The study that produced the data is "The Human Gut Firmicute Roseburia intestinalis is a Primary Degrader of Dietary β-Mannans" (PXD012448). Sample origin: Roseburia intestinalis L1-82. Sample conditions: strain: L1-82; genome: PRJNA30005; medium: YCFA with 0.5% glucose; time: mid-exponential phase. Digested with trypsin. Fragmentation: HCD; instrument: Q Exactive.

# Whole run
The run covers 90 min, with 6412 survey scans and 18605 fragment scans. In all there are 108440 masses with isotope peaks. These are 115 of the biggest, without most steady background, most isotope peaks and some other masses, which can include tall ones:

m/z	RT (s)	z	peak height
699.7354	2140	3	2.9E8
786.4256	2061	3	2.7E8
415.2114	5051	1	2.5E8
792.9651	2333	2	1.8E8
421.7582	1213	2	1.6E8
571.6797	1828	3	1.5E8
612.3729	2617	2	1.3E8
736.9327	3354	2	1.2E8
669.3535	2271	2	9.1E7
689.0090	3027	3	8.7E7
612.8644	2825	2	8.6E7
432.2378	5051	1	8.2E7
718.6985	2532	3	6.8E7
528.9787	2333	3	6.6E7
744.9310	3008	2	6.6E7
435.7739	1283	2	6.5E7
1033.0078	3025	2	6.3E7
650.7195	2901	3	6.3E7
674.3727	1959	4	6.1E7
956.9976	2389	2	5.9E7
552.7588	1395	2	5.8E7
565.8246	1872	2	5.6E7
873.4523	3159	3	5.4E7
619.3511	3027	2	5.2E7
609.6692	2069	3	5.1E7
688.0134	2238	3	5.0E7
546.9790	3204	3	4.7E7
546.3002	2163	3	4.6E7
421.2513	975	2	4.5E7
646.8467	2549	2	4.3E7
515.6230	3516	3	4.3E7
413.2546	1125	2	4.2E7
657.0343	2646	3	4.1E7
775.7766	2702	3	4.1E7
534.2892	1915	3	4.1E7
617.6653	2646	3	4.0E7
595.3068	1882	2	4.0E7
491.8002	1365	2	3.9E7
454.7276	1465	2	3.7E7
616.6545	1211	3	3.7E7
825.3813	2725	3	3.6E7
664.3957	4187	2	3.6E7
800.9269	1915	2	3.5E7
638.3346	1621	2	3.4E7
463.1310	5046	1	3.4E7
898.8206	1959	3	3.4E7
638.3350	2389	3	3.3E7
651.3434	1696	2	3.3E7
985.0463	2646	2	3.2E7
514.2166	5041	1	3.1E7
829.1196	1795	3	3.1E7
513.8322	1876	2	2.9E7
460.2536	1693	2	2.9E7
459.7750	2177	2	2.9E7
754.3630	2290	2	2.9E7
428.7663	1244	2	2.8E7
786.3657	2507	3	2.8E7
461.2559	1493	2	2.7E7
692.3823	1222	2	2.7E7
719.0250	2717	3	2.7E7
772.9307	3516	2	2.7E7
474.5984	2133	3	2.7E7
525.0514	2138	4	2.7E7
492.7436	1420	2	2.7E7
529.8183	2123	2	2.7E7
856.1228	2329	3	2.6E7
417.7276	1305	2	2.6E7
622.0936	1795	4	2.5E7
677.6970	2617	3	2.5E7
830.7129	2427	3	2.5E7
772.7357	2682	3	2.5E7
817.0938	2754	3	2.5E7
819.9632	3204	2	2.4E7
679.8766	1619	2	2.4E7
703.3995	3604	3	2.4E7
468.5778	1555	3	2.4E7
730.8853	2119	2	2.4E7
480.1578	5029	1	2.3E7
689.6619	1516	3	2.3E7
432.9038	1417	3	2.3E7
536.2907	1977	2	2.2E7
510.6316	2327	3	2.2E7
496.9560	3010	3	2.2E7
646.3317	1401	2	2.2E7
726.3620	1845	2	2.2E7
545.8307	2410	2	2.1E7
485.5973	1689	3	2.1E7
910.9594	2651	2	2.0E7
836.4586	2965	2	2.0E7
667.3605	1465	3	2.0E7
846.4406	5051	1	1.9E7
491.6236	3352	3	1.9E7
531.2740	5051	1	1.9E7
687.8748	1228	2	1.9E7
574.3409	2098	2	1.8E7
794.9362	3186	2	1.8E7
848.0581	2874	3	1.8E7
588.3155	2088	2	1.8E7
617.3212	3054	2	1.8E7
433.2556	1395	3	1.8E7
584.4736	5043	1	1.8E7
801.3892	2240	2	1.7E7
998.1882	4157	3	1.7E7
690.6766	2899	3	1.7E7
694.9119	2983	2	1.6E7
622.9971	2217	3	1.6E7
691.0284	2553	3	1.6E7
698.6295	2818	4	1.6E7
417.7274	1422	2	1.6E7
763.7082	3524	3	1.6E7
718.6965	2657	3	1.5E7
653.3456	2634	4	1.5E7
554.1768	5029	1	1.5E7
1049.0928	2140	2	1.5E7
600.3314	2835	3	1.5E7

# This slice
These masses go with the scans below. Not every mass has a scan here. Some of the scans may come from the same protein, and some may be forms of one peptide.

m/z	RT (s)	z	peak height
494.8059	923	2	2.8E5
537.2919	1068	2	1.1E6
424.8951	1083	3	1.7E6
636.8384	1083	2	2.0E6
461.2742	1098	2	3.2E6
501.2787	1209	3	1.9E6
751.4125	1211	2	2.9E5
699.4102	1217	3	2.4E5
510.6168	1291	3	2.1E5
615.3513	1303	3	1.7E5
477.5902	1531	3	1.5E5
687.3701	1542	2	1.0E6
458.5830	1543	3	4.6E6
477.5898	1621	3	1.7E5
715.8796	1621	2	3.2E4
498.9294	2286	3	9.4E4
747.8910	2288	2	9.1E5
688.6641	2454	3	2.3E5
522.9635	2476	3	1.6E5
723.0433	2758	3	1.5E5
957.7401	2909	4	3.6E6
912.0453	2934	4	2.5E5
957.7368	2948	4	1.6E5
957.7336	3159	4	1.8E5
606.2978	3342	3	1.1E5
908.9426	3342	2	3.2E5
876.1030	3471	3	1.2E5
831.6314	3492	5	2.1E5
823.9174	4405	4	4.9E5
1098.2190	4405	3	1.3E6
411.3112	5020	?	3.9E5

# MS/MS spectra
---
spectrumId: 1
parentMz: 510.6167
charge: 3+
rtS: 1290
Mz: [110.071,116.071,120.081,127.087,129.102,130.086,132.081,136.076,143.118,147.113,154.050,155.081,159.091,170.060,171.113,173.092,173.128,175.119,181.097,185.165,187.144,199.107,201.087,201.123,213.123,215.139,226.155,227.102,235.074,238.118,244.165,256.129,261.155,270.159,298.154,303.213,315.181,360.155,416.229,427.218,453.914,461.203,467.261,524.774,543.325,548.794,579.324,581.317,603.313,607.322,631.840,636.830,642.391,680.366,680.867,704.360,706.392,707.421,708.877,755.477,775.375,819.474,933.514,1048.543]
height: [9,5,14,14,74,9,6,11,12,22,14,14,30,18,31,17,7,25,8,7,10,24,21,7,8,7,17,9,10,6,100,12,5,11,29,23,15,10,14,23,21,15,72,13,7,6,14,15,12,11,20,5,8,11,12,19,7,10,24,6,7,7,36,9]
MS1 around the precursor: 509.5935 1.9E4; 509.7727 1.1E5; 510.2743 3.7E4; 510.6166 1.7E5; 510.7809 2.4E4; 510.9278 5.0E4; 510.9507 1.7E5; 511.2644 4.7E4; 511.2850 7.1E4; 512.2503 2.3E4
Interpretation: LGPTLDPEKFEKR
P(correct): 0.99
Matched peaks: Imm-F (120.081); a2+ (143.118); b2+ (171.113); y1+ (175.119); int. GPT-H2O (238.118); int. GPT (256.129); y2+ (303.213); int. PTLD (427.218); y11+++ (453.914); y7++ (467.261); y8++ (524.774); y4+ (579.324); y9++ (581.317); y10++ (631.840); y11++ (680.366); y11++ iso1 (680.867); y5+ (707.421); y12++ (708.877); y7+ (933.514); y8+ (1048.543)

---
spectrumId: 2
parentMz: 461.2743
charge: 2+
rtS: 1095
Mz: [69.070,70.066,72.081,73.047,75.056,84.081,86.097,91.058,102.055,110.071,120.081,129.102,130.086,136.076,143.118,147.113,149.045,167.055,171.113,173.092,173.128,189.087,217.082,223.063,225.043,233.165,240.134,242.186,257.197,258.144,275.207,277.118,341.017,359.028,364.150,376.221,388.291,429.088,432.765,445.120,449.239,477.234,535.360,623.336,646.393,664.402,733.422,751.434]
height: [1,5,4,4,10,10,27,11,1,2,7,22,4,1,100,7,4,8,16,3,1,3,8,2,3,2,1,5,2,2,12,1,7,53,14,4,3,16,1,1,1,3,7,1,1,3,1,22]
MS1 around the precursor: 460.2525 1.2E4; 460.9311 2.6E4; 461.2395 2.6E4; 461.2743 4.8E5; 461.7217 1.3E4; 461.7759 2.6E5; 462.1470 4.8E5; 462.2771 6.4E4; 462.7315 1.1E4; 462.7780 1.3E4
Interpretation: GISEFIKK
P(correct): 0.99
Matched peaks: Imm-K-NH3 (84.081); Imm-L/I (86.097); Imm-E (102.055); Imm-F (120.081); y1-H2O+ (129.102); y1-NH3+ (130.086); a2+ (143.118); y1+ (147.113); b2+ (171.113); int. SE-CO (189.087); int. SE (217.082); b3-H2O+ (240.134); int. IK (242.186); y2-H2O+ (257.197); b3+ (258.144); y2+ (275.207); int. EF (277.118); int. SEF (364.150); y6++ (376.221); y3+ (388.291); y7++ (432.765); int. ISEF (477.234); y4+ (535.360); y5-H2O+ (646.393); y5+ (664.402); y6-H2O+ (733.422); y6+ (751.434)

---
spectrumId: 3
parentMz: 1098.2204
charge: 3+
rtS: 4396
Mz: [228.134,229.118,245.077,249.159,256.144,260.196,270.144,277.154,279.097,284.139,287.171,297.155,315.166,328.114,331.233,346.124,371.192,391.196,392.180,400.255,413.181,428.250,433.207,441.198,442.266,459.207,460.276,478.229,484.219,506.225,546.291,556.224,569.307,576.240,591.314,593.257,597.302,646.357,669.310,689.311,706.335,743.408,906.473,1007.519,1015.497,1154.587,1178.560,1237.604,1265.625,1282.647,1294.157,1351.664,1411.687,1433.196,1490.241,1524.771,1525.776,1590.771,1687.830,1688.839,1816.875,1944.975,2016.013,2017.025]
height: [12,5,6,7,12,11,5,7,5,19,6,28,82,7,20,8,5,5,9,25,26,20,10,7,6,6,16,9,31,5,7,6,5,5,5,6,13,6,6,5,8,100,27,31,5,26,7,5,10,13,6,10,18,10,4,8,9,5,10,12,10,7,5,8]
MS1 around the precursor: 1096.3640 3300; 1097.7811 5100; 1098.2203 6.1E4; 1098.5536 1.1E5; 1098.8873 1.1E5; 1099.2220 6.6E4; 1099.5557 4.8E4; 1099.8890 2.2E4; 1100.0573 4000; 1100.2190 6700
Interpretation: ISNLYDLDETIAKEYLEQFTYPWEALK
P(correct): 0.99
Matched peaks: int. NL (228.134); int. DL (229.118); int. DE (245.077); int. LY-CO (249.159); int. PW-CO (256.144); y2+ (260.196); int. LY (277.154); int. YD (279.097); int. PW (284.139); a3+ (287.171); b3-H2O+ (297.155); b3+ (315.166); int. DET-H2O (328.114); y3+ (331.233); int. DET (346.124); int. LEQ (371.192); int. NLY (391.196); int. LYD (392.180); a4+ (400.255); int. PWE (413.181); b4+ (428.250); y4-H2O+ (442.266); int. LDET (459.207); y4+ (460.276); int. SNLY (478.229); int. PWEA (484.219); int. NLYD (506.225); b5+ (591.314); int. PWEAL (597.302); y5+ (646.357); b6-NH3+ (689.311); b6+ (706.335); y6+ (743.408); y7+ (906.473); y8+ (1007.519); y9+ (1154.587); y20++ (1237.604); y10-NH3+ (1265.625); y10+ (1282.647); y21++ (1294.157); y22++ (1351.664); y11+ (1411.687); y23++ (1433.196); y12+ (1524.771); y12+ iso1 (1525.776); y13+ (1687.830); y13+ iso1 (1688.839); y14+ (1816.875); y15+ (1944.975); y16+ (2016.013); y16+ iso1 (2017.025)

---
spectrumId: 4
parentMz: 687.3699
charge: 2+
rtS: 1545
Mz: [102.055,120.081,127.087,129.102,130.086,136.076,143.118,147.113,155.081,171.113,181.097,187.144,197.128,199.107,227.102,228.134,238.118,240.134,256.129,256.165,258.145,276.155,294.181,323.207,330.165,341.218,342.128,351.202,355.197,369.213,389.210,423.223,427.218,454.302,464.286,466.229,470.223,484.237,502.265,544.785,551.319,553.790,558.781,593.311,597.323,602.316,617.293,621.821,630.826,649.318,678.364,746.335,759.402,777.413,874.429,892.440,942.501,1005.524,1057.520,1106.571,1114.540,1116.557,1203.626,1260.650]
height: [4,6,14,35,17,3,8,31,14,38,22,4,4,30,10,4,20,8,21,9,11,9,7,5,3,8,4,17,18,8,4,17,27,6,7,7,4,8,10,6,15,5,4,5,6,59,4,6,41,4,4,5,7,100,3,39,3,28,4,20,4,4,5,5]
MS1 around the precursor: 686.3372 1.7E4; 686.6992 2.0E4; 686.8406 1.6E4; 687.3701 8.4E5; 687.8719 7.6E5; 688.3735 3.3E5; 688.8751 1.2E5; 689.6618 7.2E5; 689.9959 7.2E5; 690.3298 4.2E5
Relative to scan 1, the neutral mass is about 156.10 Da lighter. Recurring here: that scan's b2+. Shifted by that mass, divided by the ion's charge: that scan's y2+ to 147.113 (y1+ here), y4+ to 423.223 (y3+ here), y5+ to 551.319 (y4+ here), y7+ to 777.413 (y6+ here), y7++ to 389.210 (y6++ here).
Interpretation: LGPTLDPEKFEK
P(correct): 0.99
Matched peaks: Imm-E (102.055); Imm-F (120.081); int. GP-CO (127.087); y1-H2O+ (129.102); y1-NH3+ (130.086); a2+ (143.118); y1+ (147.113); int. GP (155.081); b2+ (171.113); int. PT-H2O (181.097); int. PT (199.107); int. PE (227.102); int. GPT-H2O (238.118); int. GPT (256.129); y2-H2O+ (258.145); y2+ (276.155); int. TLD (330.165); a4+ (341.218); int. DPE (342.128); b4-H2O+ (351.202); int. PEK (355.197); b4+ (369.213); y6++ (389.210); y3+ (423.223); int. PTLD (427.218); b5-H2O+ (464.286); int. DPEK (470.223); int. PEKF (502.265); y9-H2O++ (544.785); y4+ (551.319); y9++ (553.790); y10-H2O++ (593.311); b6+ (597.323); y10++ (602.316); y11-H2O++ (621.821); y11++ (630.826); precursor-H2O++ (678.364); y6-H2O+ (759.402); y6+ (777.413); y7-H2O+ (874.429); y7+ (892.440); y8+ (1005.524); y9+ (1106.571); y10+ (1203.626); y11+ (1260.650)

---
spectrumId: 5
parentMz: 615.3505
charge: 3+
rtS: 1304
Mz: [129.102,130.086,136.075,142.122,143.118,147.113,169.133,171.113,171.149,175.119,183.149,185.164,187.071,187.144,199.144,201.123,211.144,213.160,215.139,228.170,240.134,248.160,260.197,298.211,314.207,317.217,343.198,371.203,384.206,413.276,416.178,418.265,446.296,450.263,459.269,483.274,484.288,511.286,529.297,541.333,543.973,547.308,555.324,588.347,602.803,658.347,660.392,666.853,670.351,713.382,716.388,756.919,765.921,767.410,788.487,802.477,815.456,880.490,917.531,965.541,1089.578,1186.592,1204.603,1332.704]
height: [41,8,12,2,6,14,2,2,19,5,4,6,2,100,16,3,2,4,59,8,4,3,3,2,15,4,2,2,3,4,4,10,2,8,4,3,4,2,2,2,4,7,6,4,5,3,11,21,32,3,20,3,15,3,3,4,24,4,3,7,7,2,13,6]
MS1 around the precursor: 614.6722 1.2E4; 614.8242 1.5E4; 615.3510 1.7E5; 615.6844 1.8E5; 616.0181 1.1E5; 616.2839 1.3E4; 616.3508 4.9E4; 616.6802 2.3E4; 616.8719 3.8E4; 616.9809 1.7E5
Interpretation: TLVVVKDGDEKIETGLK
P(correct): 0.99
Matched peaks: y1-H2O+ (129.102); y1-NH3+ (130.086); int. GL-CO (143.118); y1+ (147.113); int. GL (171.113); int. VV-CO (171.149); int. LV-CO (185.164); a2+ (187.144); int. VV (199.144); y4-NH3++ (201.123); int. LV (213.160); b2+ (215.139); int. VK (228.170); y2+ (260.197); int. VVV (298.211); b3+ (314.207); y3+ (317.217); int. VKD (343.198); b4+ (413.276); int. KDGD (416.178); y4+ (418.265); y8-H2O++ (450.263); y8++ (459.269); y5-H2O+ (529.297); y15+++ (543.973); y5+ (547.308); y11++ (602.803); y6+ (660.392); y12++ (666.853); y13++ (716.388); y14-H2O++ (756.919); y14++ (765.921); y7+ (788.487); y15++ (815.456); y8+ (917.531); y10+ (1089.578); y11-H2O+ (1186.592); y11+ (1204.603); y12+ (1332.704)

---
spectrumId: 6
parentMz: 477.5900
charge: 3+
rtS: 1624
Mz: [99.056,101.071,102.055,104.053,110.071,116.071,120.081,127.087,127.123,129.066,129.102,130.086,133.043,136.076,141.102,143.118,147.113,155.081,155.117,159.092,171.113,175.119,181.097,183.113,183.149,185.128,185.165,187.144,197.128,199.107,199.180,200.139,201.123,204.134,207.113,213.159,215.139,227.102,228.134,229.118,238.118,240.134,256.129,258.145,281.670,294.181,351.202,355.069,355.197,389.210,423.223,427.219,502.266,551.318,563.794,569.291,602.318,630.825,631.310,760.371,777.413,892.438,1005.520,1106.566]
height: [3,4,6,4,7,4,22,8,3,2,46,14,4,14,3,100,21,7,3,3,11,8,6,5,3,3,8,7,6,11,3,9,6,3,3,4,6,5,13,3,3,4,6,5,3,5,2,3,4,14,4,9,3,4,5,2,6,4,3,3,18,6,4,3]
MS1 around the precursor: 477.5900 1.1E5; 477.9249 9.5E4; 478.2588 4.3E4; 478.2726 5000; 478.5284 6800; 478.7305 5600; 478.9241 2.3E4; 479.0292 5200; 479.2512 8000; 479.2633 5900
Relative to scan 4, this peptide measures about 57.02 Da heavier. Recurring here: that scan's y4+, y6+, y6++, y7+, y8+, y9+, y10++ and y11++. Shifted by that mass: that scan's b2+ to 228.134.
Interpretation: [Carbamidomethyl]-LGPTLDPEKFEK
P(correct): 0.85
Matched peaks: Imm-E (102.055); Imm-F (120.081); int. GP-CO (127.087); y1-H2O+ (129.102); y1-NH3+ (130.086); a1+ (143.118); y1+ (147.113); int. GP (155.081); b1+ (171.113); int. PT-H2O (181.097); int. TL-CO (187.144); int. TL-H2O (197.128); int. PT (199.107); a2+ (200.139); int. LD-CO (201.123); int. TL (215.139); int. PE (227.102); b2+ (228.134); int. LD (229.118); int. GPT-H2O (238.118); int. GPT (256.129); y2-H2O+ (258.145); int. PEK (355.197); y6++ (389.210); y3+ (423.223); int. PTLD (427.219); int. PEKF (502.266); y4+ (551.318); y10++ (602.318); y11++ (630.825); int. PEKFE (631.310); y6+ (777.413); y7+ (892.438); y8+ (1005.520); y9+ (1106.566)

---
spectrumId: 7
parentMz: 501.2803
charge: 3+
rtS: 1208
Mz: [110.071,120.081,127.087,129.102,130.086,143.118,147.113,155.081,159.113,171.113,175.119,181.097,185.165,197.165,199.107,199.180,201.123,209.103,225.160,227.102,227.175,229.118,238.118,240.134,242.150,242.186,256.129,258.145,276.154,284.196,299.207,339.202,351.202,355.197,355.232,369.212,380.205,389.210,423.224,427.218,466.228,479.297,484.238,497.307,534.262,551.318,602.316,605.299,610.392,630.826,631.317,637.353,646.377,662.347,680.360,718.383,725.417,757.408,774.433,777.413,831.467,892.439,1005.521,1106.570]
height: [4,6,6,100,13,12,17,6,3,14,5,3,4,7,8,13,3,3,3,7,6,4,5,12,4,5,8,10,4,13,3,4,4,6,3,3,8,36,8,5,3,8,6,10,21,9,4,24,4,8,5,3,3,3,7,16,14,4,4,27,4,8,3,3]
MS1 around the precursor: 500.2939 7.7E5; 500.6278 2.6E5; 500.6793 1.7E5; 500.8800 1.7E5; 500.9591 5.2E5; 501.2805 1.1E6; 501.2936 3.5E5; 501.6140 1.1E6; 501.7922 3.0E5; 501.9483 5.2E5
Against scan 6, this peptide measures about 71.07 Da heavier. Shared peaks include that scan's y4+, y6+, y6++, y7+, y8+, y9+, y10++ and y11++. Shifted by that mass: that scan's b1+ to 242.186 (b2+ here), b2+ to 299.207 (b3+ here).
Interpretation: KLGPTLDPEKFEK
P(correct): 0.99
Matched peaks: Imm-F (120.081); y1-H2O+ (129.102); y1-NH3+ (130.086); y1+ (147.113); b2-NH3+ (225.160); int. GPT-H2O (238.118); b2+ (242.186); int. GPT (256.129); y2-H2O+ (258.145); y2+ (276.154); b3+ (299.207); int. PEK (355.197); int. LGPT (369.212); y6-H2O++ (380.205); y6++ (389.210); y3+ (423.224); int. PTLD (427.218); b5-H2O+ (479.297); b5+ (497.307); y4+ (551.318); y10++ (602.316); b6+ (610.392); y11++ (630.826); y5-H2O+ (662.347); y5+ (680.360); b7+ (725.417); y6+ (777.413); y7+ (892.439); y8+ (1005.521); y9+ (1106.570)

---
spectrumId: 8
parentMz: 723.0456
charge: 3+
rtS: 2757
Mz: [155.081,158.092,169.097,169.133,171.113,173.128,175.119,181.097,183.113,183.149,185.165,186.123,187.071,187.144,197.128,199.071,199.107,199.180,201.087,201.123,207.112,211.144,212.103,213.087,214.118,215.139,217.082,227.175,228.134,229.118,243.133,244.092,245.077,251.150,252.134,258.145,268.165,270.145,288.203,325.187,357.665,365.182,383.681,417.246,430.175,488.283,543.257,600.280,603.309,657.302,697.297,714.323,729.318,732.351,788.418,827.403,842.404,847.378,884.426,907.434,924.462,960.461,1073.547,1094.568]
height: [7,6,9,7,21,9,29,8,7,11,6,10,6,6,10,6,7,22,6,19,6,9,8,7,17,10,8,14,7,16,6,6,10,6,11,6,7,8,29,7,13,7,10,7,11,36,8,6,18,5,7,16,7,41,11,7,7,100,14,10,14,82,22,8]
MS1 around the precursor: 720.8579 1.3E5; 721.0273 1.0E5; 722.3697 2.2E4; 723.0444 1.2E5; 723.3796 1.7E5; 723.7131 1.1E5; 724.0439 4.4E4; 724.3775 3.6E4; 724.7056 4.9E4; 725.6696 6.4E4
Interpretation: VAPTAC[Carbamidomethyl]LNGPLIIDEDAEIR
P(correct): 0.98
Matched peaks: int. GP (155.081); y1-NH3+ (158.092); int. AP (169.097); b2+ (171.113); y1+ (175.119); int. PT-H2O (181.097); int. PL-CO (183.149); int. DA (187.071); int. PT (199.107); int. LI-CO (199.180); int. AE (201.087); int. ID-CO (201.123); int. PL (211.144); int. EI-CO (215.139); int. DE-CO (217.082); int. LI (227.175); int. LN (228.134); int. ID (229.118); int. EI (243.133); int. DE (245.077); int. APT-H2O (252.134); b3+ (268.165); int. APT (270.145); y2+ (288.203); y3+ (417.246); int. PTAC[Carbamidomethyl] (430.175); y4+ (488.283); int. PTAC[Carbamidomethyl]L (543.257); b6+ (600.280); y5+ (603.309); int. PTAC[Carbamidomethyl]LN (657.302); y6+ (732.351); b8+ (827.403); y7+ (847.378); b9+ (884.426); y8+ (960.461); y9+ (1073.547); b11+ (1094.568)

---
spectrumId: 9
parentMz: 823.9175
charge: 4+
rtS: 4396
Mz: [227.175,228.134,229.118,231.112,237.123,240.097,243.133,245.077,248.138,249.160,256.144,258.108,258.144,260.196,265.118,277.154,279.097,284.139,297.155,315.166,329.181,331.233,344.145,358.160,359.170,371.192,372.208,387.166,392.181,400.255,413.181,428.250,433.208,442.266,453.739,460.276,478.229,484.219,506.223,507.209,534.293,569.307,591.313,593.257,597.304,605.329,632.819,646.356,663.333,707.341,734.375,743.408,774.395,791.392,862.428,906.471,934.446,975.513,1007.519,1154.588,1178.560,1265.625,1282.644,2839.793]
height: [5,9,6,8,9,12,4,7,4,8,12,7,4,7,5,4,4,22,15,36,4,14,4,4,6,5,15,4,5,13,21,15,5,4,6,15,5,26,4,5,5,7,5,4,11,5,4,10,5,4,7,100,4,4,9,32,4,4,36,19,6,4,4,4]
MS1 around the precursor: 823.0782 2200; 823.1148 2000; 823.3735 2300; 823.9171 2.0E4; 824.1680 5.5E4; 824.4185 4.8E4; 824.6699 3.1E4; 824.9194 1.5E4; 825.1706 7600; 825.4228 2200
The same neutral mass as scan 3, in a different charge state and at about the same time. Shared peaks include scan 3's y3+, y4+, y5+, y6+, y7+, y8+, y9+ and y10+.
Interpretation: ISNLYDLDETIAKEYLEQFTYPWEALK
P(correct): 0.99
Matched peaks: int. NL (228.134); int. DL (229.118); int. TY-CO (237.123); int. EQ-H2O (240.097); int. LE (243.133); int. DE (245.077); int. LY-CO (249.160); int. PW-CO (256.144); int. EQ (258.108); int. KE (258.144); y2+ (260.196); int. TY (265.118); int. LY (277.154); int. YD (279.097); int. PW (284.139); b3-H2O+ (297.155); b3+ (315.166); int. AKE (329.181); y3+ (331.233); int. DLD (344.145); int. LDE (358.160); int. LEQ (371.192); y6++ (372.208); int. WEA (387.166); int. LYD (392.181); a4+ (400.255); int. PWE (413.181); b4+ (428.250); y4-H2O+ (442.266); y7++ (453.739); y4+ (460.276); int. SNLY (478.229); int. PWEA (484.219); int. NLYD (506.223); int. YDLD (507.209); int. KEYL (534.293); b5+ (591.313); int. PWEAL (597.304); y10-H2O++ (632.819); y5+ (646.356); y6+ (743.408); y7+ (906.471); b8+ (934.446); y8+ (1007.519); y9+ (1154.588); y10-NH3+ (1265.625); y10+ (1282.644)

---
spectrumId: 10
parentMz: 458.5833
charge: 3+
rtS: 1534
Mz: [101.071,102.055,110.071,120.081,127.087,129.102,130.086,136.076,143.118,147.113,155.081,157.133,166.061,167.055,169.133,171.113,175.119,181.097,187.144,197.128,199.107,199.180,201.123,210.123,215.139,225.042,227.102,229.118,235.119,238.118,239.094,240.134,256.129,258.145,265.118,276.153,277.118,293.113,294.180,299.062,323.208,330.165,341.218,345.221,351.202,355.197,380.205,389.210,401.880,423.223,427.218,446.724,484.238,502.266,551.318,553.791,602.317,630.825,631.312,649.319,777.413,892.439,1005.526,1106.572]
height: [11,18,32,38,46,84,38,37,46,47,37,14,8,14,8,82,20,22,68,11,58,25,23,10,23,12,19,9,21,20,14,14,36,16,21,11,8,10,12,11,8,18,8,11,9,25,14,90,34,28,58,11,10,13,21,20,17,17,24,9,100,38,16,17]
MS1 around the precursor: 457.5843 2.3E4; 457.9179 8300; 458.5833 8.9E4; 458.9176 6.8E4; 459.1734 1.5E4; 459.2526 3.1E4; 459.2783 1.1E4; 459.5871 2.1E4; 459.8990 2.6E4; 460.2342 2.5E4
Same neutral mass as scan 4, in a different charge state and at about the same time. Shared peaks include scan 4's y6+, y6++, y7+, y8+, y9+, y9++, y10++ and y11++.
Interpretation: LGPTLDPEKFEK
P(correct): 0.99
Matched peaks: Imm-E (102.055); Imm-F (120.081); int. GP-CO (127.087); y1-H2O+ (129.102); y1-NH3+ (130.086); a2+ (143.118); y1+ (147.113); int. GP (155.081); b2+ (171.113); int. PT-H2O (181.097); int. TL-CO (187.144); int. TL-H2O (197.128); int. PT (199.107); int. LD-CO (201.123); int. TL (215.139); int. PE (227.102); int. LD (229.118); int. GPT-H2O (238.118); int. GPT (256.129); y2-H2O+ (258.145); y2+ (276.153); int. FE (277.118); int. TLD (330.165); b4-H2O+ (351.202); int. PEK (355.197); y6-H2O++ (380.205); y6++ (389.210); y10+++ (401.880); y3+ (423.223); int. PTLD (427.218); y7++ (446.724); int. PEKF (502.266); y4+ (551.318); y9++ (553.791); y10++ (602.317); y11++ (630.825); int. PEKFE (631.312); y6+ (777.413); y7+ (892.439); y8+ (1005.526); y9+ (1106.572)

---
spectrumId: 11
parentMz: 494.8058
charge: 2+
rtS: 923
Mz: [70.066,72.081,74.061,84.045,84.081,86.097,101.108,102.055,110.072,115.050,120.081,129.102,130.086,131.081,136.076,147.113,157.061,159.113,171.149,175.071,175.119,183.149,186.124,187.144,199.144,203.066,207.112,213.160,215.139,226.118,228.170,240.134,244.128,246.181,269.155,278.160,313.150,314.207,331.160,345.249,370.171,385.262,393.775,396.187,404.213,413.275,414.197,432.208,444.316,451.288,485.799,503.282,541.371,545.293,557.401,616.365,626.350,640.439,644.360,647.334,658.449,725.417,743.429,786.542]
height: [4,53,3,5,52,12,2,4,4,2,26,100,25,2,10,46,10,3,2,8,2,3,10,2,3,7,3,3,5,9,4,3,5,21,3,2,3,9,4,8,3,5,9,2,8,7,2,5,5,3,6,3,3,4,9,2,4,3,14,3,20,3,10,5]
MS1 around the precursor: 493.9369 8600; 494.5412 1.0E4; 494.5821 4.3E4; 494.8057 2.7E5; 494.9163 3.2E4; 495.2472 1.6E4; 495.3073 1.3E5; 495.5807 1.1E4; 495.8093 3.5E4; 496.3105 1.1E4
Interpretation: SDKTLVVVK
P(correct): 0.99
Matched peaks: Imm-V (72.081); Imm-T (74.061); Imm-K-NH3 (84.081); Imm-L/I (86.097); Imm-K (101.108); y1-H2O+ (129.102); y1-NH3+ (130.086); y1+ (147.113); int. VV-CO (171.149); a2+ (175.071); int. TL-CO (187.144); int. VV (199.144); b2+ (203.066); int. LV (213.160); int. TL (215.139); y2-H2O+ (228.170); int. DK (244.128); y2+ (246.181); b3-H2O+ (313.150); int. TLV (314.207); b3+ (331.160); y3+ (345.249); y7-NH3++ (385.262); y7++ (393.775); a4+ (404.213); int. TLVV (413.275); b4-H2O+ (414.197); b4+ (432.208); y4+ (444.316); y8++ (451.288); precursor-H2O++ (485.799); b5+ (545.293); y5+ (557.401); a6+ (616.365); b6-H2O+ (626.350); y6-H2O+ (640.439); b6+ (644.360); y6+ (658.449); b7-H2O+ (725.417); b7+ (743.429); y7+ (786.542)

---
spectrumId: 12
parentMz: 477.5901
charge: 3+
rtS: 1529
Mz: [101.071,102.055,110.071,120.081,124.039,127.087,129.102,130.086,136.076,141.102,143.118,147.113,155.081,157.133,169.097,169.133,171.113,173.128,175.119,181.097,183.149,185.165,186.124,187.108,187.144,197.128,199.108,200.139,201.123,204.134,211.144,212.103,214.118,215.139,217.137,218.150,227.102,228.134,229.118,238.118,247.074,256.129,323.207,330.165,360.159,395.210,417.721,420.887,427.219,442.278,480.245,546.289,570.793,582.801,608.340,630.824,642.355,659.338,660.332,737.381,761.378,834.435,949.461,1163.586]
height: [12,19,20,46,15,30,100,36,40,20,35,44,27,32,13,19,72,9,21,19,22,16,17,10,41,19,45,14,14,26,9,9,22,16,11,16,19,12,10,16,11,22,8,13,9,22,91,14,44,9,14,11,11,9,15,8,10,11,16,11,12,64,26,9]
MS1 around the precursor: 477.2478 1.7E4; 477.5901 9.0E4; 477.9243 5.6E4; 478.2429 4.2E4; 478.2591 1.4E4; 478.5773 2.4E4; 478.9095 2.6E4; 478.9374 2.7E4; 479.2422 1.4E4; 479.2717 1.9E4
Compared with scan 10, the neutral mass is about 57.02 Da heavier. Recurring here: scan 10's b2+ and y1+. Shifted by that mass, divided by the ion's charge: that scan's y3+ to 480.245, y4+ to 608.340, y6+ to 834.435, y6++ to 417.721, y7+ to 949.461.
Interpretation: LGPTLDPEKFE[Carbamidomethyl]K
P(correct): 0.50
Runners-up: LGPTLDPEKFEK[Carbamidomethyl] (confidence 0.10); LGPTLDPEK[Carbamidomethyl]FEK (confidence 0.10)
Too few site-determining ions to place the modification firmly.
Matched peaks (first sequence): Imm-E (102.055); Imm-F (120.081); y1-H2O+ (129.102); y1-NH3+ (130.086); a2+ (143.118); y1+ (147.113); b2+ (171.113); int. GPT-H2O (238.118); int. GPT (256.129); int. TLD (330.165); y6++ (417.721); y10+++ (420.887); int. PTLD (427.219); y3+ (480.245); y4+ (608.340); y10++ (630.824); y11++ (659.338); y5+ (737.381); y6+ (834.435); y7+ (949.461); y9+ (1163.586)

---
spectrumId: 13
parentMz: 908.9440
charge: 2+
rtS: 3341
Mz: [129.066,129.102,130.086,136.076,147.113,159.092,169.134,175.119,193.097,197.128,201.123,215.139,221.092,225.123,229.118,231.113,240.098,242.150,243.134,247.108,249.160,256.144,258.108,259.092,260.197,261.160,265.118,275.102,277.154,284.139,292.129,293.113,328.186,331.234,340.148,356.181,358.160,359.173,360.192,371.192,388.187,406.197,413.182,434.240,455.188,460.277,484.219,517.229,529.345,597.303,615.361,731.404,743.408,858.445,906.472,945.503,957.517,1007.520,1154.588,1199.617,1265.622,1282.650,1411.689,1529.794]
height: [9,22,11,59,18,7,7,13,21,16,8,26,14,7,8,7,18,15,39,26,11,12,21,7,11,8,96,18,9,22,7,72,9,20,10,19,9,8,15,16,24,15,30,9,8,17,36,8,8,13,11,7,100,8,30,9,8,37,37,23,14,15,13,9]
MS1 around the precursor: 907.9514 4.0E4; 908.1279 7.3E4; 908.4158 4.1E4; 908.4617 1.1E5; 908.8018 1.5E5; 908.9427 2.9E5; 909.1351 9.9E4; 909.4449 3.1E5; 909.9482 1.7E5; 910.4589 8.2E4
Relative to scan 3, this peptide measures about 1475.77 Da lighter. Shared peaks include that scan's y3+, y4+, y6+, y7+, y8+, y9+, y10+ and y11+.
Interpretation: EYLEQFTYPWEALK
P(correct): 0.99
Matched peaks: y1-H2O+ (129.102); y1-NH3+ (130.086); Imm-Y (136.076); y1+ (147.113); Imm-W (159.092); int. LE-CO (215.139); int. LE-H2O (225.123); int. EQ-H2O (240.098); int. LE (243.134); int. YL-CO (249.160); int. PW-CO (256.144); int. EQ (258.108); y2+ (260.197); a2+ (265.118); b2-H2O+ (275.102); int. YL (277.154); int. PW (284.139); b2+ (293.113); y3+ (331.234); int. LEQ (371.192); b3-H2O+ (388.187); b3+ (406.197); int. PWE (413.182); y4+ (460.277); int. PWEA (484.219); b4-H2O+ (517.229); int. PWEAL (597.303); y6+ (743.408); y7+ (906.472); y8+ (1007.520); y9+ (1154.588); y10-NH3+ (1265.622); y10+ (1282.650); y11+ (1411.689)
Probable second peptide in the scan: GYAGLLQEEIIDM[Oxidation]EAKDVSDIIQR (3+, m/z 908.13): y1+ (175.119); b2+ (221.092); b3+ (292.129); y4+ (529.345); y6+ (731.404); y8+ (945.503)

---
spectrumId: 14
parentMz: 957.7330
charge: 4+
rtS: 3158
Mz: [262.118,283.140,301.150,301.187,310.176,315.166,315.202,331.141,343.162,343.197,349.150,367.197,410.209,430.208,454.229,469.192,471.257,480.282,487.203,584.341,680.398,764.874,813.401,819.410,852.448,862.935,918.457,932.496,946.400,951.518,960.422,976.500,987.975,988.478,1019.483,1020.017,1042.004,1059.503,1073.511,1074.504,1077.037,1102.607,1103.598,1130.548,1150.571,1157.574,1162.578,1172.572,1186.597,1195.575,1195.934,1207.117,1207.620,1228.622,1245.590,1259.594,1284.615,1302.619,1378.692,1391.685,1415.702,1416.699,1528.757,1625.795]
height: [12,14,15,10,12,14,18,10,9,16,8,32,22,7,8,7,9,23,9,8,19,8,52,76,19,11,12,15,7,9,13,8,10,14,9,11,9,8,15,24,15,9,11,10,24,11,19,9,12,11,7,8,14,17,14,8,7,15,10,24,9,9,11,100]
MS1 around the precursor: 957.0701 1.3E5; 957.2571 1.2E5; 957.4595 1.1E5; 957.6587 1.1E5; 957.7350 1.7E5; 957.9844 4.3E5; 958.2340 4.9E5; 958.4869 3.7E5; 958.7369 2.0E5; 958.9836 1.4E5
Interpretation: GSVVGNSTELKN[Deamidated]DIIFNSVQVPHYNYVGDSILGYK
P(correct): 0.80
Runners-up: GSVVGN[Deamidated]STELKNDIIFNSVQVPHYNYVGDSILGYK (confidence 0.15)
Too few site-determining ions to place the modification firmly.
Matched peaks (first sequence): int. FN (262.118); int. NSV-H2O (283.140); int. NSV (301.150); y2+ (310.176); int. SVQ (315.166); a4+ (315.202); int. FNS-H2O (331.141); b4+ (343.197); int. FNS (349.150); y3+ (367.197); y4+ (480.282); y6+ (680.398); y13++ (764.874); y14++ (813.401); y8+ (852.448); y15++ (862.935); y16-NH3++ (918.457); y9+ (951.518); y17++ (976.500); y18++ (1020.017); y19++ (1077.037); y31+++ (1162.578); y21++ (1207.117); y21++ iso1 (1207.620); y11+ (1228.622); b13-H2O+ (1284.615); b13+ (1302.619); y24++ (1378.692); y12+ (1391.685); b14+ (1415.702); b14+ iso1 (1416.699); y14+ (1625.795)

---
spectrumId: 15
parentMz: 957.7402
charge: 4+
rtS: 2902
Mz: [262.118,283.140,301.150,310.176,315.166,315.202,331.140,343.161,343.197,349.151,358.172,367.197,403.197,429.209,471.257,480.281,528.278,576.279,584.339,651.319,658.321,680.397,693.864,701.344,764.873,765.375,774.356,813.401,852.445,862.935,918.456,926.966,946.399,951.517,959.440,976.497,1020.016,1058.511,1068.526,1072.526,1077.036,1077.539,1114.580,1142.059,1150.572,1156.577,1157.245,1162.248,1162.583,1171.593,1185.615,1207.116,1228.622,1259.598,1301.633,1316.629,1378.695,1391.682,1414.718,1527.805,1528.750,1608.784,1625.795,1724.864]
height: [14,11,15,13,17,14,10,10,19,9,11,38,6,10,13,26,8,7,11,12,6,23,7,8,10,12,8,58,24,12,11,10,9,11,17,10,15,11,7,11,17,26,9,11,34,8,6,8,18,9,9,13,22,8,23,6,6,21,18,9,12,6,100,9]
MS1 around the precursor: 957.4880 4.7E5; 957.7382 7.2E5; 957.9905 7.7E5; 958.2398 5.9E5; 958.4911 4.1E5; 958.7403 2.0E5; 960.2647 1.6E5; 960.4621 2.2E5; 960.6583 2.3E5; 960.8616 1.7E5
Interpretation: GSVVGNSTELKNDIIFNSVQVPHYNYVGDSILGYK with an M+1 precursor
P(correct): 0.99
Matched peaks: int. FN (262.118); int. NSV-H2O (283.140); int. NSV (301.150); y2+ (310.176); int. SVQ (315.166); a4+ (315.202); int. FNS-H2O (331.140); int. NDI (343.161); b4+ (343.197); int. FNS (349.151); int. KND (358.172); y3+ (367.197); int. NSVQ (429.209); int. LKND (471.257); y4+ (480.281); b13++ (651.319); y6+ (680.397); y13++ (764.873); y13++ iso1 (765.375); int. PHYNYV (774.356); y14++ (813.401); y8+ (852.445); y15++ (862.935); y16-NH3++ (918.456); y16++ (926.966); y9+ (951.517); y17++ (976.497); y18++ (1020.016); y19-NH3++ (1068.526); y19++ (1077.036); y19++ iso1 (1077.539); y10+ (1114.580); y20-NH3++ (1142.059); y20++ (1150.572); y31+++ (1162.248); y31+++ iso1 (1162.583); y21++ (1207.116); y11+ (1228.622); b13+ (1301.633); y12+ (1391.682); b14+ (1414.718); b15+ (1527.805); y13+ (1528.750); y14+ (1625.795); y15+ (1724.864)

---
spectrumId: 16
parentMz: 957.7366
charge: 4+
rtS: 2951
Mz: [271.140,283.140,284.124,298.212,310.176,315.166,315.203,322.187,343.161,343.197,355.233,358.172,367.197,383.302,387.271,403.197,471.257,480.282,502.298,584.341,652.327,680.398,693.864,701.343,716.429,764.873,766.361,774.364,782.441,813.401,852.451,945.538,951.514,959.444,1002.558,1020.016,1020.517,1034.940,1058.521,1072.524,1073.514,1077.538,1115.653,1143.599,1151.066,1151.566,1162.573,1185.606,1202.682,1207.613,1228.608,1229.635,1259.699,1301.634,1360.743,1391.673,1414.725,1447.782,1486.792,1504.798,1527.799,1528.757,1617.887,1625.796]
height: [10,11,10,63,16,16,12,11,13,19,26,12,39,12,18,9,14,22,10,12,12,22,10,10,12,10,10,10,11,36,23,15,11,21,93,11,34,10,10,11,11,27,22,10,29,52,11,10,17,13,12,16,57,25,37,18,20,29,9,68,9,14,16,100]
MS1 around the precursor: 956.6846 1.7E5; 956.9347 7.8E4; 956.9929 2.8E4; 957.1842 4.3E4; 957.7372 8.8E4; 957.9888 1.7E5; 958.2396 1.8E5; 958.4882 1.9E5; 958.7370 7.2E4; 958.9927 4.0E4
Interpretation: GSVVGNSTELKNDIIFN[Deamidated]SVQVPHYNYVGDSILGYK
P(correct): 0.80
Runners-up: GSVVGNSTELKNDIIFNSVQ[Deamidated]VPHYNYVGDSILGYK (confidence 0.10)
Too few site-determining ions to place the modification firmly.
Matched peaks (first sequence): int. VGN (271.140); y2+ (310.176); int. SVQ (315.166); a4+ (315.203); int. NDI (343.161); b4+ (343.197); int. KND (358.172); y3+ (367.197); int. LKND (471.257); y4+ (480.282); y6+ (680.398); y13++ (764.873); y14++ (813.401); y8+ (852.451); y9+ (951.514); y18++ (1020.016); y19++ (1077.538); y20++ (1151.066); y20++ iso1 (1151.566); y31+++ (1162.573); y21++ (1207.613); b13+ (1301.634); y12+ (1391.673); b14+ (1414.725); b15+ (1527.799); y13+ (1528.757); y14+ (1625.796)

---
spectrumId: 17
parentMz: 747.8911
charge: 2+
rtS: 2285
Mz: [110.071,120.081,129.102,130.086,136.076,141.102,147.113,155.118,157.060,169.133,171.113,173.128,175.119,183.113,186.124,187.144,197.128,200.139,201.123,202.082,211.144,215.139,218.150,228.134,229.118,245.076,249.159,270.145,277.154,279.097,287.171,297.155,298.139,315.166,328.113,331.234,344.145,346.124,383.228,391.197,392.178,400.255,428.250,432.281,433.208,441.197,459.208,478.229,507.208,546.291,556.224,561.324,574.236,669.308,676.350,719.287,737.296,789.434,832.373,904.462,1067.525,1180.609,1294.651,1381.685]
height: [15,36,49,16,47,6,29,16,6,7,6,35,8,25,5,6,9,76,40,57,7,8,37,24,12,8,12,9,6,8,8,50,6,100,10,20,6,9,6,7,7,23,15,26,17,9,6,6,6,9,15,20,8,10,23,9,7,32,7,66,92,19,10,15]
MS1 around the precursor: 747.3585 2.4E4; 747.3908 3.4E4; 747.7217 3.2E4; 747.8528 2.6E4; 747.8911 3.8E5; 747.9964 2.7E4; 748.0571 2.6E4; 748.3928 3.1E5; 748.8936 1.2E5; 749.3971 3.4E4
Interpretation: ISNLYDLDETIAK
P(correct): 0.99
Matched peaks: y1-H2O+ (129.102); y1-NH3+ (130.086); Imm-Y (136.076); y1+ (147.113); a2+ (173.128); b2-H2O+ (183.113); int. TI-CO (187.144); int. TI-H2O (197.128); y2-H2O+ (200.139); b2+ (201.123); int. SN (202.082); int. TI (215.139); y2+ (218.150); int. NL (228.134); int. DL (229.118); int. DE (245.076); int. LY-CO (249.159); int. LY (277.154); int. YD (279.097); a3+ (287.171); b3-H2O+ (297.155); b3-NH3+ (298.139); b3+ (315.166); int. DET-H2O (328.113); y3+ (331.234); int. DLD (344.145); int. DET (346.124); int. NLY (391.197); int. LYD (392.178); a4+ (400.255); b4+ (428.250); y4+ (432.281); int. LDET (459.208); int. SNLY (478.229); int. YDLD (507.208); y5+ (561.324); y6+ (676.350); y7+ (789.434); y8+ (904.462); y9+ (1067.525); y10+ (1180.609); y11+ (1294.651); y12+ (1381.685)

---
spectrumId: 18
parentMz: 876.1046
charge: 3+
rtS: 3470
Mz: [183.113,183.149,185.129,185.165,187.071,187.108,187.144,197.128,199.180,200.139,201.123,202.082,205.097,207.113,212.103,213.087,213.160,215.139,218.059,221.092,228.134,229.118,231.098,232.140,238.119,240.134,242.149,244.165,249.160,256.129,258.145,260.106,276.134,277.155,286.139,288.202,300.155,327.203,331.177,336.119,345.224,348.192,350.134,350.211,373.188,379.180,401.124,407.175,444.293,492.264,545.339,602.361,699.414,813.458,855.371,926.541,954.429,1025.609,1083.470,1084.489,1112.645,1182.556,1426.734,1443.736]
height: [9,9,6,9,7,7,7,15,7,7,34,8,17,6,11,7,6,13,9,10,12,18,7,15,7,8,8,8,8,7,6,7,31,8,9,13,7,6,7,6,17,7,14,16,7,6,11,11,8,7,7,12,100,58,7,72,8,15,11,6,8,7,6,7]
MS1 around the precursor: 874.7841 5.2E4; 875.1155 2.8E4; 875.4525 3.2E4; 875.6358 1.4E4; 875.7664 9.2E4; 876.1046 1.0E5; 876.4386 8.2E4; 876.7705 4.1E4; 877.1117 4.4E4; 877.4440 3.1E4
Interpretation: FGAMLGDYVEVGC[Carbamidomethyl]NSVLNPGTVIGR with an M+1 precursor
P(correct): 0.98
Matched peaks: int. TV-H2O (183.113); int. VL-CO (185.165); int. SV (187.108); int. LN-CO (200.139); int. TV (201.123); int. NS (202.082); b2+ (205.097); int. NP (212.103); int. VL (213.160); int. GC[Carbamidomethyl] (218.059); int. LN (228.134); int. VE (229.118); y2+ (232.140); int. PGT-H2O (238.119); int. GTV-H2O (240.134); int. PGT (256.129); int. GTV (258.145); int. GAM (260.106); b3+ (276.134); int. LGD (286.139); int. VLN (327.203); int. GDY (336.119); y3+ (345.224); y7++ (350.211); int. GAML (373.188); a4+ (379.180); b4+ (407.175); y4+ (444.293); y5+ (545.339); y6+ (602.361); y7+ (699.414); y8+ (813.458); b8+ (855.371); y9+ (926.541); b9+ (954.429); y10+ (1025.609); y11+ (1112.645); b11+ (1182.556); y14+ (1443.736)

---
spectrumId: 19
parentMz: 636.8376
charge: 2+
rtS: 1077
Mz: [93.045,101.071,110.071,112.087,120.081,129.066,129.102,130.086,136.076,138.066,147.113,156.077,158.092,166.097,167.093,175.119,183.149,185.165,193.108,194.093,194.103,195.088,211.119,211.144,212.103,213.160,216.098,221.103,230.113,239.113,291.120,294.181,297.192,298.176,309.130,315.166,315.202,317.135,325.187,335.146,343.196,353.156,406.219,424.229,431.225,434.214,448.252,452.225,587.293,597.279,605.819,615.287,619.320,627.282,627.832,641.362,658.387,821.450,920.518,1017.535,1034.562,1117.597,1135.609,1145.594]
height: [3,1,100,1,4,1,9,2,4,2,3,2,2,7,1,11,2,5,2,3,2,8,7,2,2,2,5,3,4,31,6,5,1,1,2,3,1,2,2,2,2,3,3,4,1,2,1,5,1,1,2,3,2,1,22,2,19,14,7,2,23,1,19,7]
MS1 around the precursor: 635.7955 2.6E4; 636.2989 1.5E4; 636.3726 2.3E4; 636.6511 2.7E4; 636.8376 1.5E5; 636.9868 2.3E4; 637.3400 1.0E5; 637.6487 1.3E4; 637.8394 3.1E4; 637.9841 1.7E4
Interpretation: HTNVYPLSSVR
P(correct): 0.99
Matched peaks: Imm-H (110.071); Imm-R-NH3 (112.087); Imm-Y (136.076); y1-NH3+ (158.092); y1+ (175.119); int. PL-CO (183.149); a2+ (211.119); int. PL (211.144); int. TN (216.098); b2-H2O+ (221.103); b2+ (239.113); int. PLS (298.176); int. TNV (315.166); b3-H2O+ (335.146); b3+ (353.156); a4+ (424.229); y4-NH3+ (431.225); b4-H2O+ (434.214); y4+ (448.252); b4+ (452.225); a5+ (587.293); b5-H2O+ (597.279); b5+ (615.287); precursor-H2O++ (627.832); y6-NH3+ (641.362); y6+ (658.387); y7+ (821.450); y8+ (920.518); y9-NH3+ (1017.535); y9+ (1034.562); y10-H2O+ (1117.597); y10+ (1135.609)

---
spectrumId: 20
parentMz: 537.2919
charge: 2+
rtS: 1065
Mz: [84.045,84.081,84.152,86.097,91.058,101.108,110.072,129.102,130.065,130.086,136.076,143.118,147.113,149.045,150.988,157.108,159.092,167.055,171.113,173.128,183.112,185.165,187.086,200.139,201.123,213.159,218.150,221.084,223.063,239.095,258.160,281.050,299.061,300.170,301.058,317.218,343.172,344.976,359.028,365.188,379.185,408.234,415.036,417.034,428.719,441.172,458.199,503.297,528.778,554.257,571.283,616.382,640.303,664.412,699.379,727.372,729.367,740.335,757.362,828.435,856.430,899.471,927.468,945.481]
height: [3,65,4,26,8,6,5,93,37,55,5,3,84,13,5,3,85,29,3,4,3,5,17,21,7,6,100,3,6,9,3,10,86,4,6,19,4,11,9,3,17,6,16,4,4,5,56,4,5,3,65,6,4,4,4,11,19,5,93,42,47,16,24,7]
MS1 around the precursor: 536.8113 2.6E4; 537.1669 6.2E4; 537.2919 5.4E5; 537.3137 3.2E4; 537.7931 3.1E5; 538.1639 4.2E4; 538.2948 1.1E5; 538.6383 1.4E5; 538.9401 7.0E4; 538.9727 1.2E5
Interpretation: RGEDIWVAK
P(correct): 0.99
Matched peaks: Imm-E-H2O (84.045); Imm-K-NH3 (84.081); Imm-L/I (86.097); Imm-K (101.108); y1-H2O+ (129.102); y1-NH3+ (130.086); int. VA-CO (143.118); y1+ (147.113); Imm-W (159.092); int. VA (171.113); y2-H2O+ (200.139); y2-NH3+ (201.123); y2+ (218.150); int. IW (300.170); y3+ (317.218); b3+ (343.172); b6++ (379.185); b7++ (428.719); b4-NH3+ (441.172); b4+ (458.199); y4+ (503.297); precursor-NH3++ (528.778); b5-NH3+ (554.257); b5+ (571.283); y5+ (616.382); a6+ (729.367); b6-NH3+ (740.335); b6+ (757.362); a7+ (828.435); b7+ (856.430); a8+ (899.471); b8+ (927.468)

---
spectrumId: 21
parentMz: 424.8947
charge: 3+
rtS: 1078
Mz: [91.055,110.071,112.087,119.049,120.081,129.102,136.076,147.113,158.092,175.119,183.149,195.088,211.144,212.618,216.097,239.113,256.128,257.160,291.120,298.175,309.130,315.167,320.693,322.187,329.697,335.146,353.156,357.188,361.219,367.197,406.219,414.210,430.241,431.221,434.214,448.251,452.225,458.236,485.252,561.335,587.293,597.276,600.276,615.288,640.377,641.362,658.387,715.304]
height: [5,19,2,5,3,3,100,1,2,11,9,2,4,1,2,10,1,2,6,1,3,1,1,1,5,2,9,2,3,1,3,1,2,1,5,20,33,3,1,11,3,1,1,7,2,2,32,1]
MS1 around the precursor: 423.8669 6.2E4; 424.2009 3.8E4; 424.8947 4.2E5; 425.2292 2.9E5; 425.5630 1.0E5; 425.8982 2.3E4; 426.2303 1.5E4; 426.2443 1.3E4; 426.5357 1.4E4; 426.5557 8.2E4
The same neutral mass as scan 19, at another charge and at about the same time. Shared peaks include scan 19's b2+, b3+, b4+, b5+, y1+, y4+ and y6+.
Interpretation: HTNVYPLSSVR
P(correct): 0.99
Matched peaks: Imm-H (110.071); Imm-R-NH3 (112.087); Imm-Y (136.076); y1-NH3+ (158.092); y1+ (175.119); int. PL-CO (183.149); int. PL (211.144); int. TN (216.097); b2+ (239.113); y2-NH3+ (257.160); int. PLS (298.175); int. TNV (315.167); y6-H2O++ (320.693); y6++ (329.697); b3-H2O+ (335.146); b3+ (353.156); y3+ (361.219); y4-H2O+ (430.241); y4-NH3+ (431.221); b4-H2O+ (434.214); y4+ (448.251); b4+ (452.225); y5+ (561.335); a5+ (587.293); b5-H2O+ (597.276); b5+ (615.288); y6-H2O+ (640.377); y6-NH3+ (641.362); y6+ (658.387)

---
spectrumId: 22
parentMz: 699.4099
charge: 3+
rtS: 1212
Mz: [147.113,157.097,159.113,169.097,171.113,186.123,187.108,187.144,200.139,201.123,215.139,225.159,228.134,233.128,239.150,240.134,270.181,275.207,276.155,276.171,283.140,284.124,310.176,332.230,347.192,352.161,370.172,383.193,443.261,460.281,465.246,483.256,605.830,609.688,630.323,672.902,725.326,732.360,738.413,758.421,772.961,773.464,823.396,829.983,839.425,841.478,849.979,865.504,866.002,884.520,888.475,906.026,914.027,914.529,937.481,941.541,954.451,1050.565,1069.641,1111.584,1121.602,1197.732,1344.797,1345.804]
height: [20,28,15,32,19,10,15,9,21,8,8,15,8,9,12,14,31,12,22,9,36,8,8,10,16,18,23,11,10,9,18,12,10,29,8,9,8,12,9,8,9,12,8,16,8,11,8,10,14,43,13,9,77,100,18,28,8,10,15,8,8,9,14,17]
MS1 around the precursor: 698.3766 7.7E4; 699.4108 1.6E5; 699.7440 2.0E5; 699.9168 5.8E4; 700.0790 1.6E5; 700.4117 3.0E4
Interpretation: GVIPANSIFKKPGEVVQK[Carbamidomethyl]K
P(correct): 0.55
Runners-up: GVIPANSIFKKPGEVVQKK[Carbamidomethyl] (confidence 0.10); GVIPANSIFKK[Carbamidomethyl]PGEVVQKK (confidence 0.10)
Too few site-determining ions to place the modification firmly.
Matched peaks (first sequence): y1+ (147.113); b2+ (157.097); b3+ (270.181); int. PAN (283.140); int. PGE (284.124); y2+ (332.230); int. PANS (370.172); int. PGEV (383.193); y3-NH3+ (443.261); int. PANSI (483.256); y16+++ (609.688); int. PANSIF (630.323); y11++ (672.902); y13++ (772.961); y13++ iso1 (773.464); y14++ (829.983); y15++ (865.504); y15++ iso1 (866.002); y16++ (914.027); y16++ iso1 (914.529); y8+ (941.541); y9+ (1069.641); y10+ (1197.732); y11+ (1344.797); y11+ iso1 (1345.804)

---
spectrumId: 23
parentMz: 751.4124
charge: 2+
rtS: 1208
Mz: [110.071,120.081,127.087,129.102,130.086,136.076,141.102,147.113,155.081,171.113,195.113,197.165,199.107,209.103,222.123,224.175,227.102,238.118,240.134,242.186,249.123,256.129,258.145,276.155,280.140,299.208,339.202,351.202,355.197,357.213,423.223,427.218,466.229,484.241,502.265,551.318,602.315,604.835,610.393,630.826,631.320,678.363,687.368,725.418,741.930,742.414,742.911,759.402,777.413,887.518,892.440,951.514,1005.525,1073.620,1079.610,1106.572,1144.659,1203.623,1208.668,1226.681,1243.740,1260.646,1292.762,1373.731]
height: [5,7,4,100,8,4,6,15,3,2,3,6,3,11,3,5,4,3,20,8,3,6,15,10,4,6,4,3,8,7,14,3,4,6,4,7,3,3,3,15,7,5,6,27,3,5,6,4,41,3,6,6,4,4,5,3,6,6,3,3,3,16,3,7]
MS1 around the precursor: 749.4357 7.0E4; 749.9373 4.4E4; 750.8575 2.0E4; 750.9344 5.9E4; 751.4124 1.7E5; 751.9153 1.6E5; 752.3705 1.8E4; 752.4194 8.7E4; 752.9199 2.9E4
The same neutral mass as scan 7, at another charge and at about the same time. The peaks in common include that scan's y3+, y4+, y6+, y7+, y8+, y9+, y10++ and y11++.
Interpretation: KLGPTLDPEKFEK
P(correct): 0.90
Matched peaks: Imm-F (120.081); int. GP-CO (127.087); y1-H2O+ (129.102); y1-NH3+ (130.086); y1+ (147.113); int. GP (155.081); int. LG (171.113); int. PT (199.107); b2-H2O+ (224.175); int. PE (227.102); int. GPT-H2O (238.118); b2+ (242.186); int. GPT (256.129); y2-H2O+ (258.145); y2+ (276.155); b3+ (299.208); int. PEK (355.197); y3+ (423.223); int. PTLD (427.218); int. PEKF (502.265); y4+ (551.318); y10++ (602.315); b11-H2O++ (604.835); b6+ (610.393); y11++ (630.826); b12++ (678.363); y12++ (687.368); b7+ (725.418); precursor-H2O++ (742.414); precursor-H2O++ iso1 (742.911); y6-H2O+ (759.402); y6+ (777.413); y7+ (892.440); b9+ (951.514); y8+ (1005.525); b10+ (1079.610); y9+ (1106.572); y10+ (1203.623); b11-H2O+ (1208.668); b11+ (1226.681); y11+ (1260.646); y12+ (1373.731)

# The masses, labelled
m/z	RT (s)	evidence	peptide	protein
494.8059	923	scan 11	SDKTLVVVK	Bacterial transferase hexapeptide repeat protein (C7GFF8)
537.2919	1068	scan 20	RGEDIWVAK	Bacterial transferase hexapeptide repeat protein (C7GFF8)
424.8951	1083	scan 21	HTNVYPLSSVR	Bacterial transferase hexapeptide repeat protein (C7GFF8)
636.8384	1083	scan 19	HTNVYPLSSVR	Bacterial transferase hexapeptide repeat protein (C7GFF8)
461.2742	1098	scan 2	GISEFIKK	Bacterial transferase hexapeptide repeat protein (C7GFF8)
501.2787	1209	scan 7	KLGPTLDPEKFEK	Bacterial transferase hexapeptide repeat protein (C7GFF8)
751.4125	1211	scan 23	KLGPTLDPEKFEK	Bacterial transferase hexapeptide repeat protein (C7GFF8)
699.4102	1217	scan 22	GVIPANSIFKKPGEVVQK[Carbamidomethyl]K (uncertain)	Bacterial transferase hexapeptide repeat protein (C7GFF8), if the peptide is right
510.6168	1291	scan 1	LGPTLDPEKFEKR	Bacterial transferase hexapeptide repeat protein (C7GFF8)
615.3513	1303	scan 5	TLVVVKDGDEKIETGLK	Bacterial transferase hexapeptide repeat protein (C7GFF8)
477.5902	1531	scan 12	LGPTLDPEKFE[Carbamidomethyl]K (uncertain)	Bacterial transferase hexapeptide repeat protein (C7GFF8), if the peptide is right
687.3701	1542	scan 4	LGPTLDPEKFEK	Bacterial transferase hexapeptide repeat protein (C7GFF8)
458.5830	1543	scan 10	LGPTLDPEKFEK	Bacterial transferase hexapeptide repeat protein (C7GFF8)
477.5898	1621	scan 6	[Carbamidomethyl]-LGPTLDPEKFEK	Bacterial transferase hexapeptide repeat protein (C7GFF8)
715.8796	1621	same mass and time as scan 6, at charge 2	[Carbamidomethyl]-LGPTLDPEKFEK	Bacterial transferase hexapeptide repeat protein (C7GFF8)
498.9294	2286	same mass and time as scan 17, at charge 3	ISNLYDLDETIAK	Bacterial transferase hexapeptide repeat protein (C7GFF8)
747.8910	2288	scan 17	ISNLYDLDETIAK	Bacterial transferase hexapeptide repeat protein (C7GFF8)
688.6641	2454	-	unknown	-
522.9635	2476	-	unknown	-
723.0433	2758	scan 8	VAPTAC[Carbamidomethyl]LNGPLIIDEDAEIR	Bacterial transferase hexapeptide repeat protein (C7GFF8)
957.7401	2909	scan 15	GSVVGNSTELKNDIIFNSVQVPHYNYVGDSILGYK with an M+1 precursor	Bacterial transferase hexapeptide repeat protein (C7GFF8)
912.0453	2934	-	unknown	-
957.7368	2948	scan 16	GSVVGNSTELKNDIIFN[Deamidated]SVQVPHYNYVGDSILGYK (site uncertain)	Bacterial transferase hexapeptide repeat protein (C7GFF8)
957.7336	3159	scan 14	GSVVGNSTELKN[Deamidated]DIIFNSVQVPHYNYVGDSILGYK (site uncertain)	Bacterial transferase hexapeptide repeat protein (C7GFF8)
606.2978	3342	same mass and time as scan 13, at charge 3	EYLEQFTYPWEALK	Bacterial transferase hexapeptide repeat protein (C7GFF8)
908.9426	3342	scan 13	EYLEQFTYPWEALK	Bacterial transferase hexapeptide repeat protein (C7GFF8)
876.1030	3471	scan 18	FGAMLGDYVEVGC[Carbamidomethyl]NSVLNPGTVIGR with an M+1 precursor	Bacterial transferase hexapeptide repeat protein (C7GFF8)
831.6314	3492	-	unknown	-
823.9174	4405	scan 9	ISNLYDLDETIAKEYLEQFTYPWEALK	Bacterial transferase hexapeptide repeat protein (C7GFF8)
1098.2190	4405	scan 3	ISNLYDLDETIAKEYLEQFTYPWEALK	Bacterial transferase hexapeptide repeat protein (C7GFF8)
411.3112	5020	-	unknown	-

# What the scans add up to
- Scans 1, 2, 3, 4, 5, 6, 7, 8, 9, 10, 11, 13, 14, 15, 16, 17, 18, 19, 20, 21 and 23: 14 peptides of Bacterial transferase hexapeptide repeat protein (ROSINTL182_08665, C7GFF8). These scans cover residues 10-65, 69-88, 102-136, 150-169 and 171-206 of its 227 residues. Scans 12 and 22 may belong here too.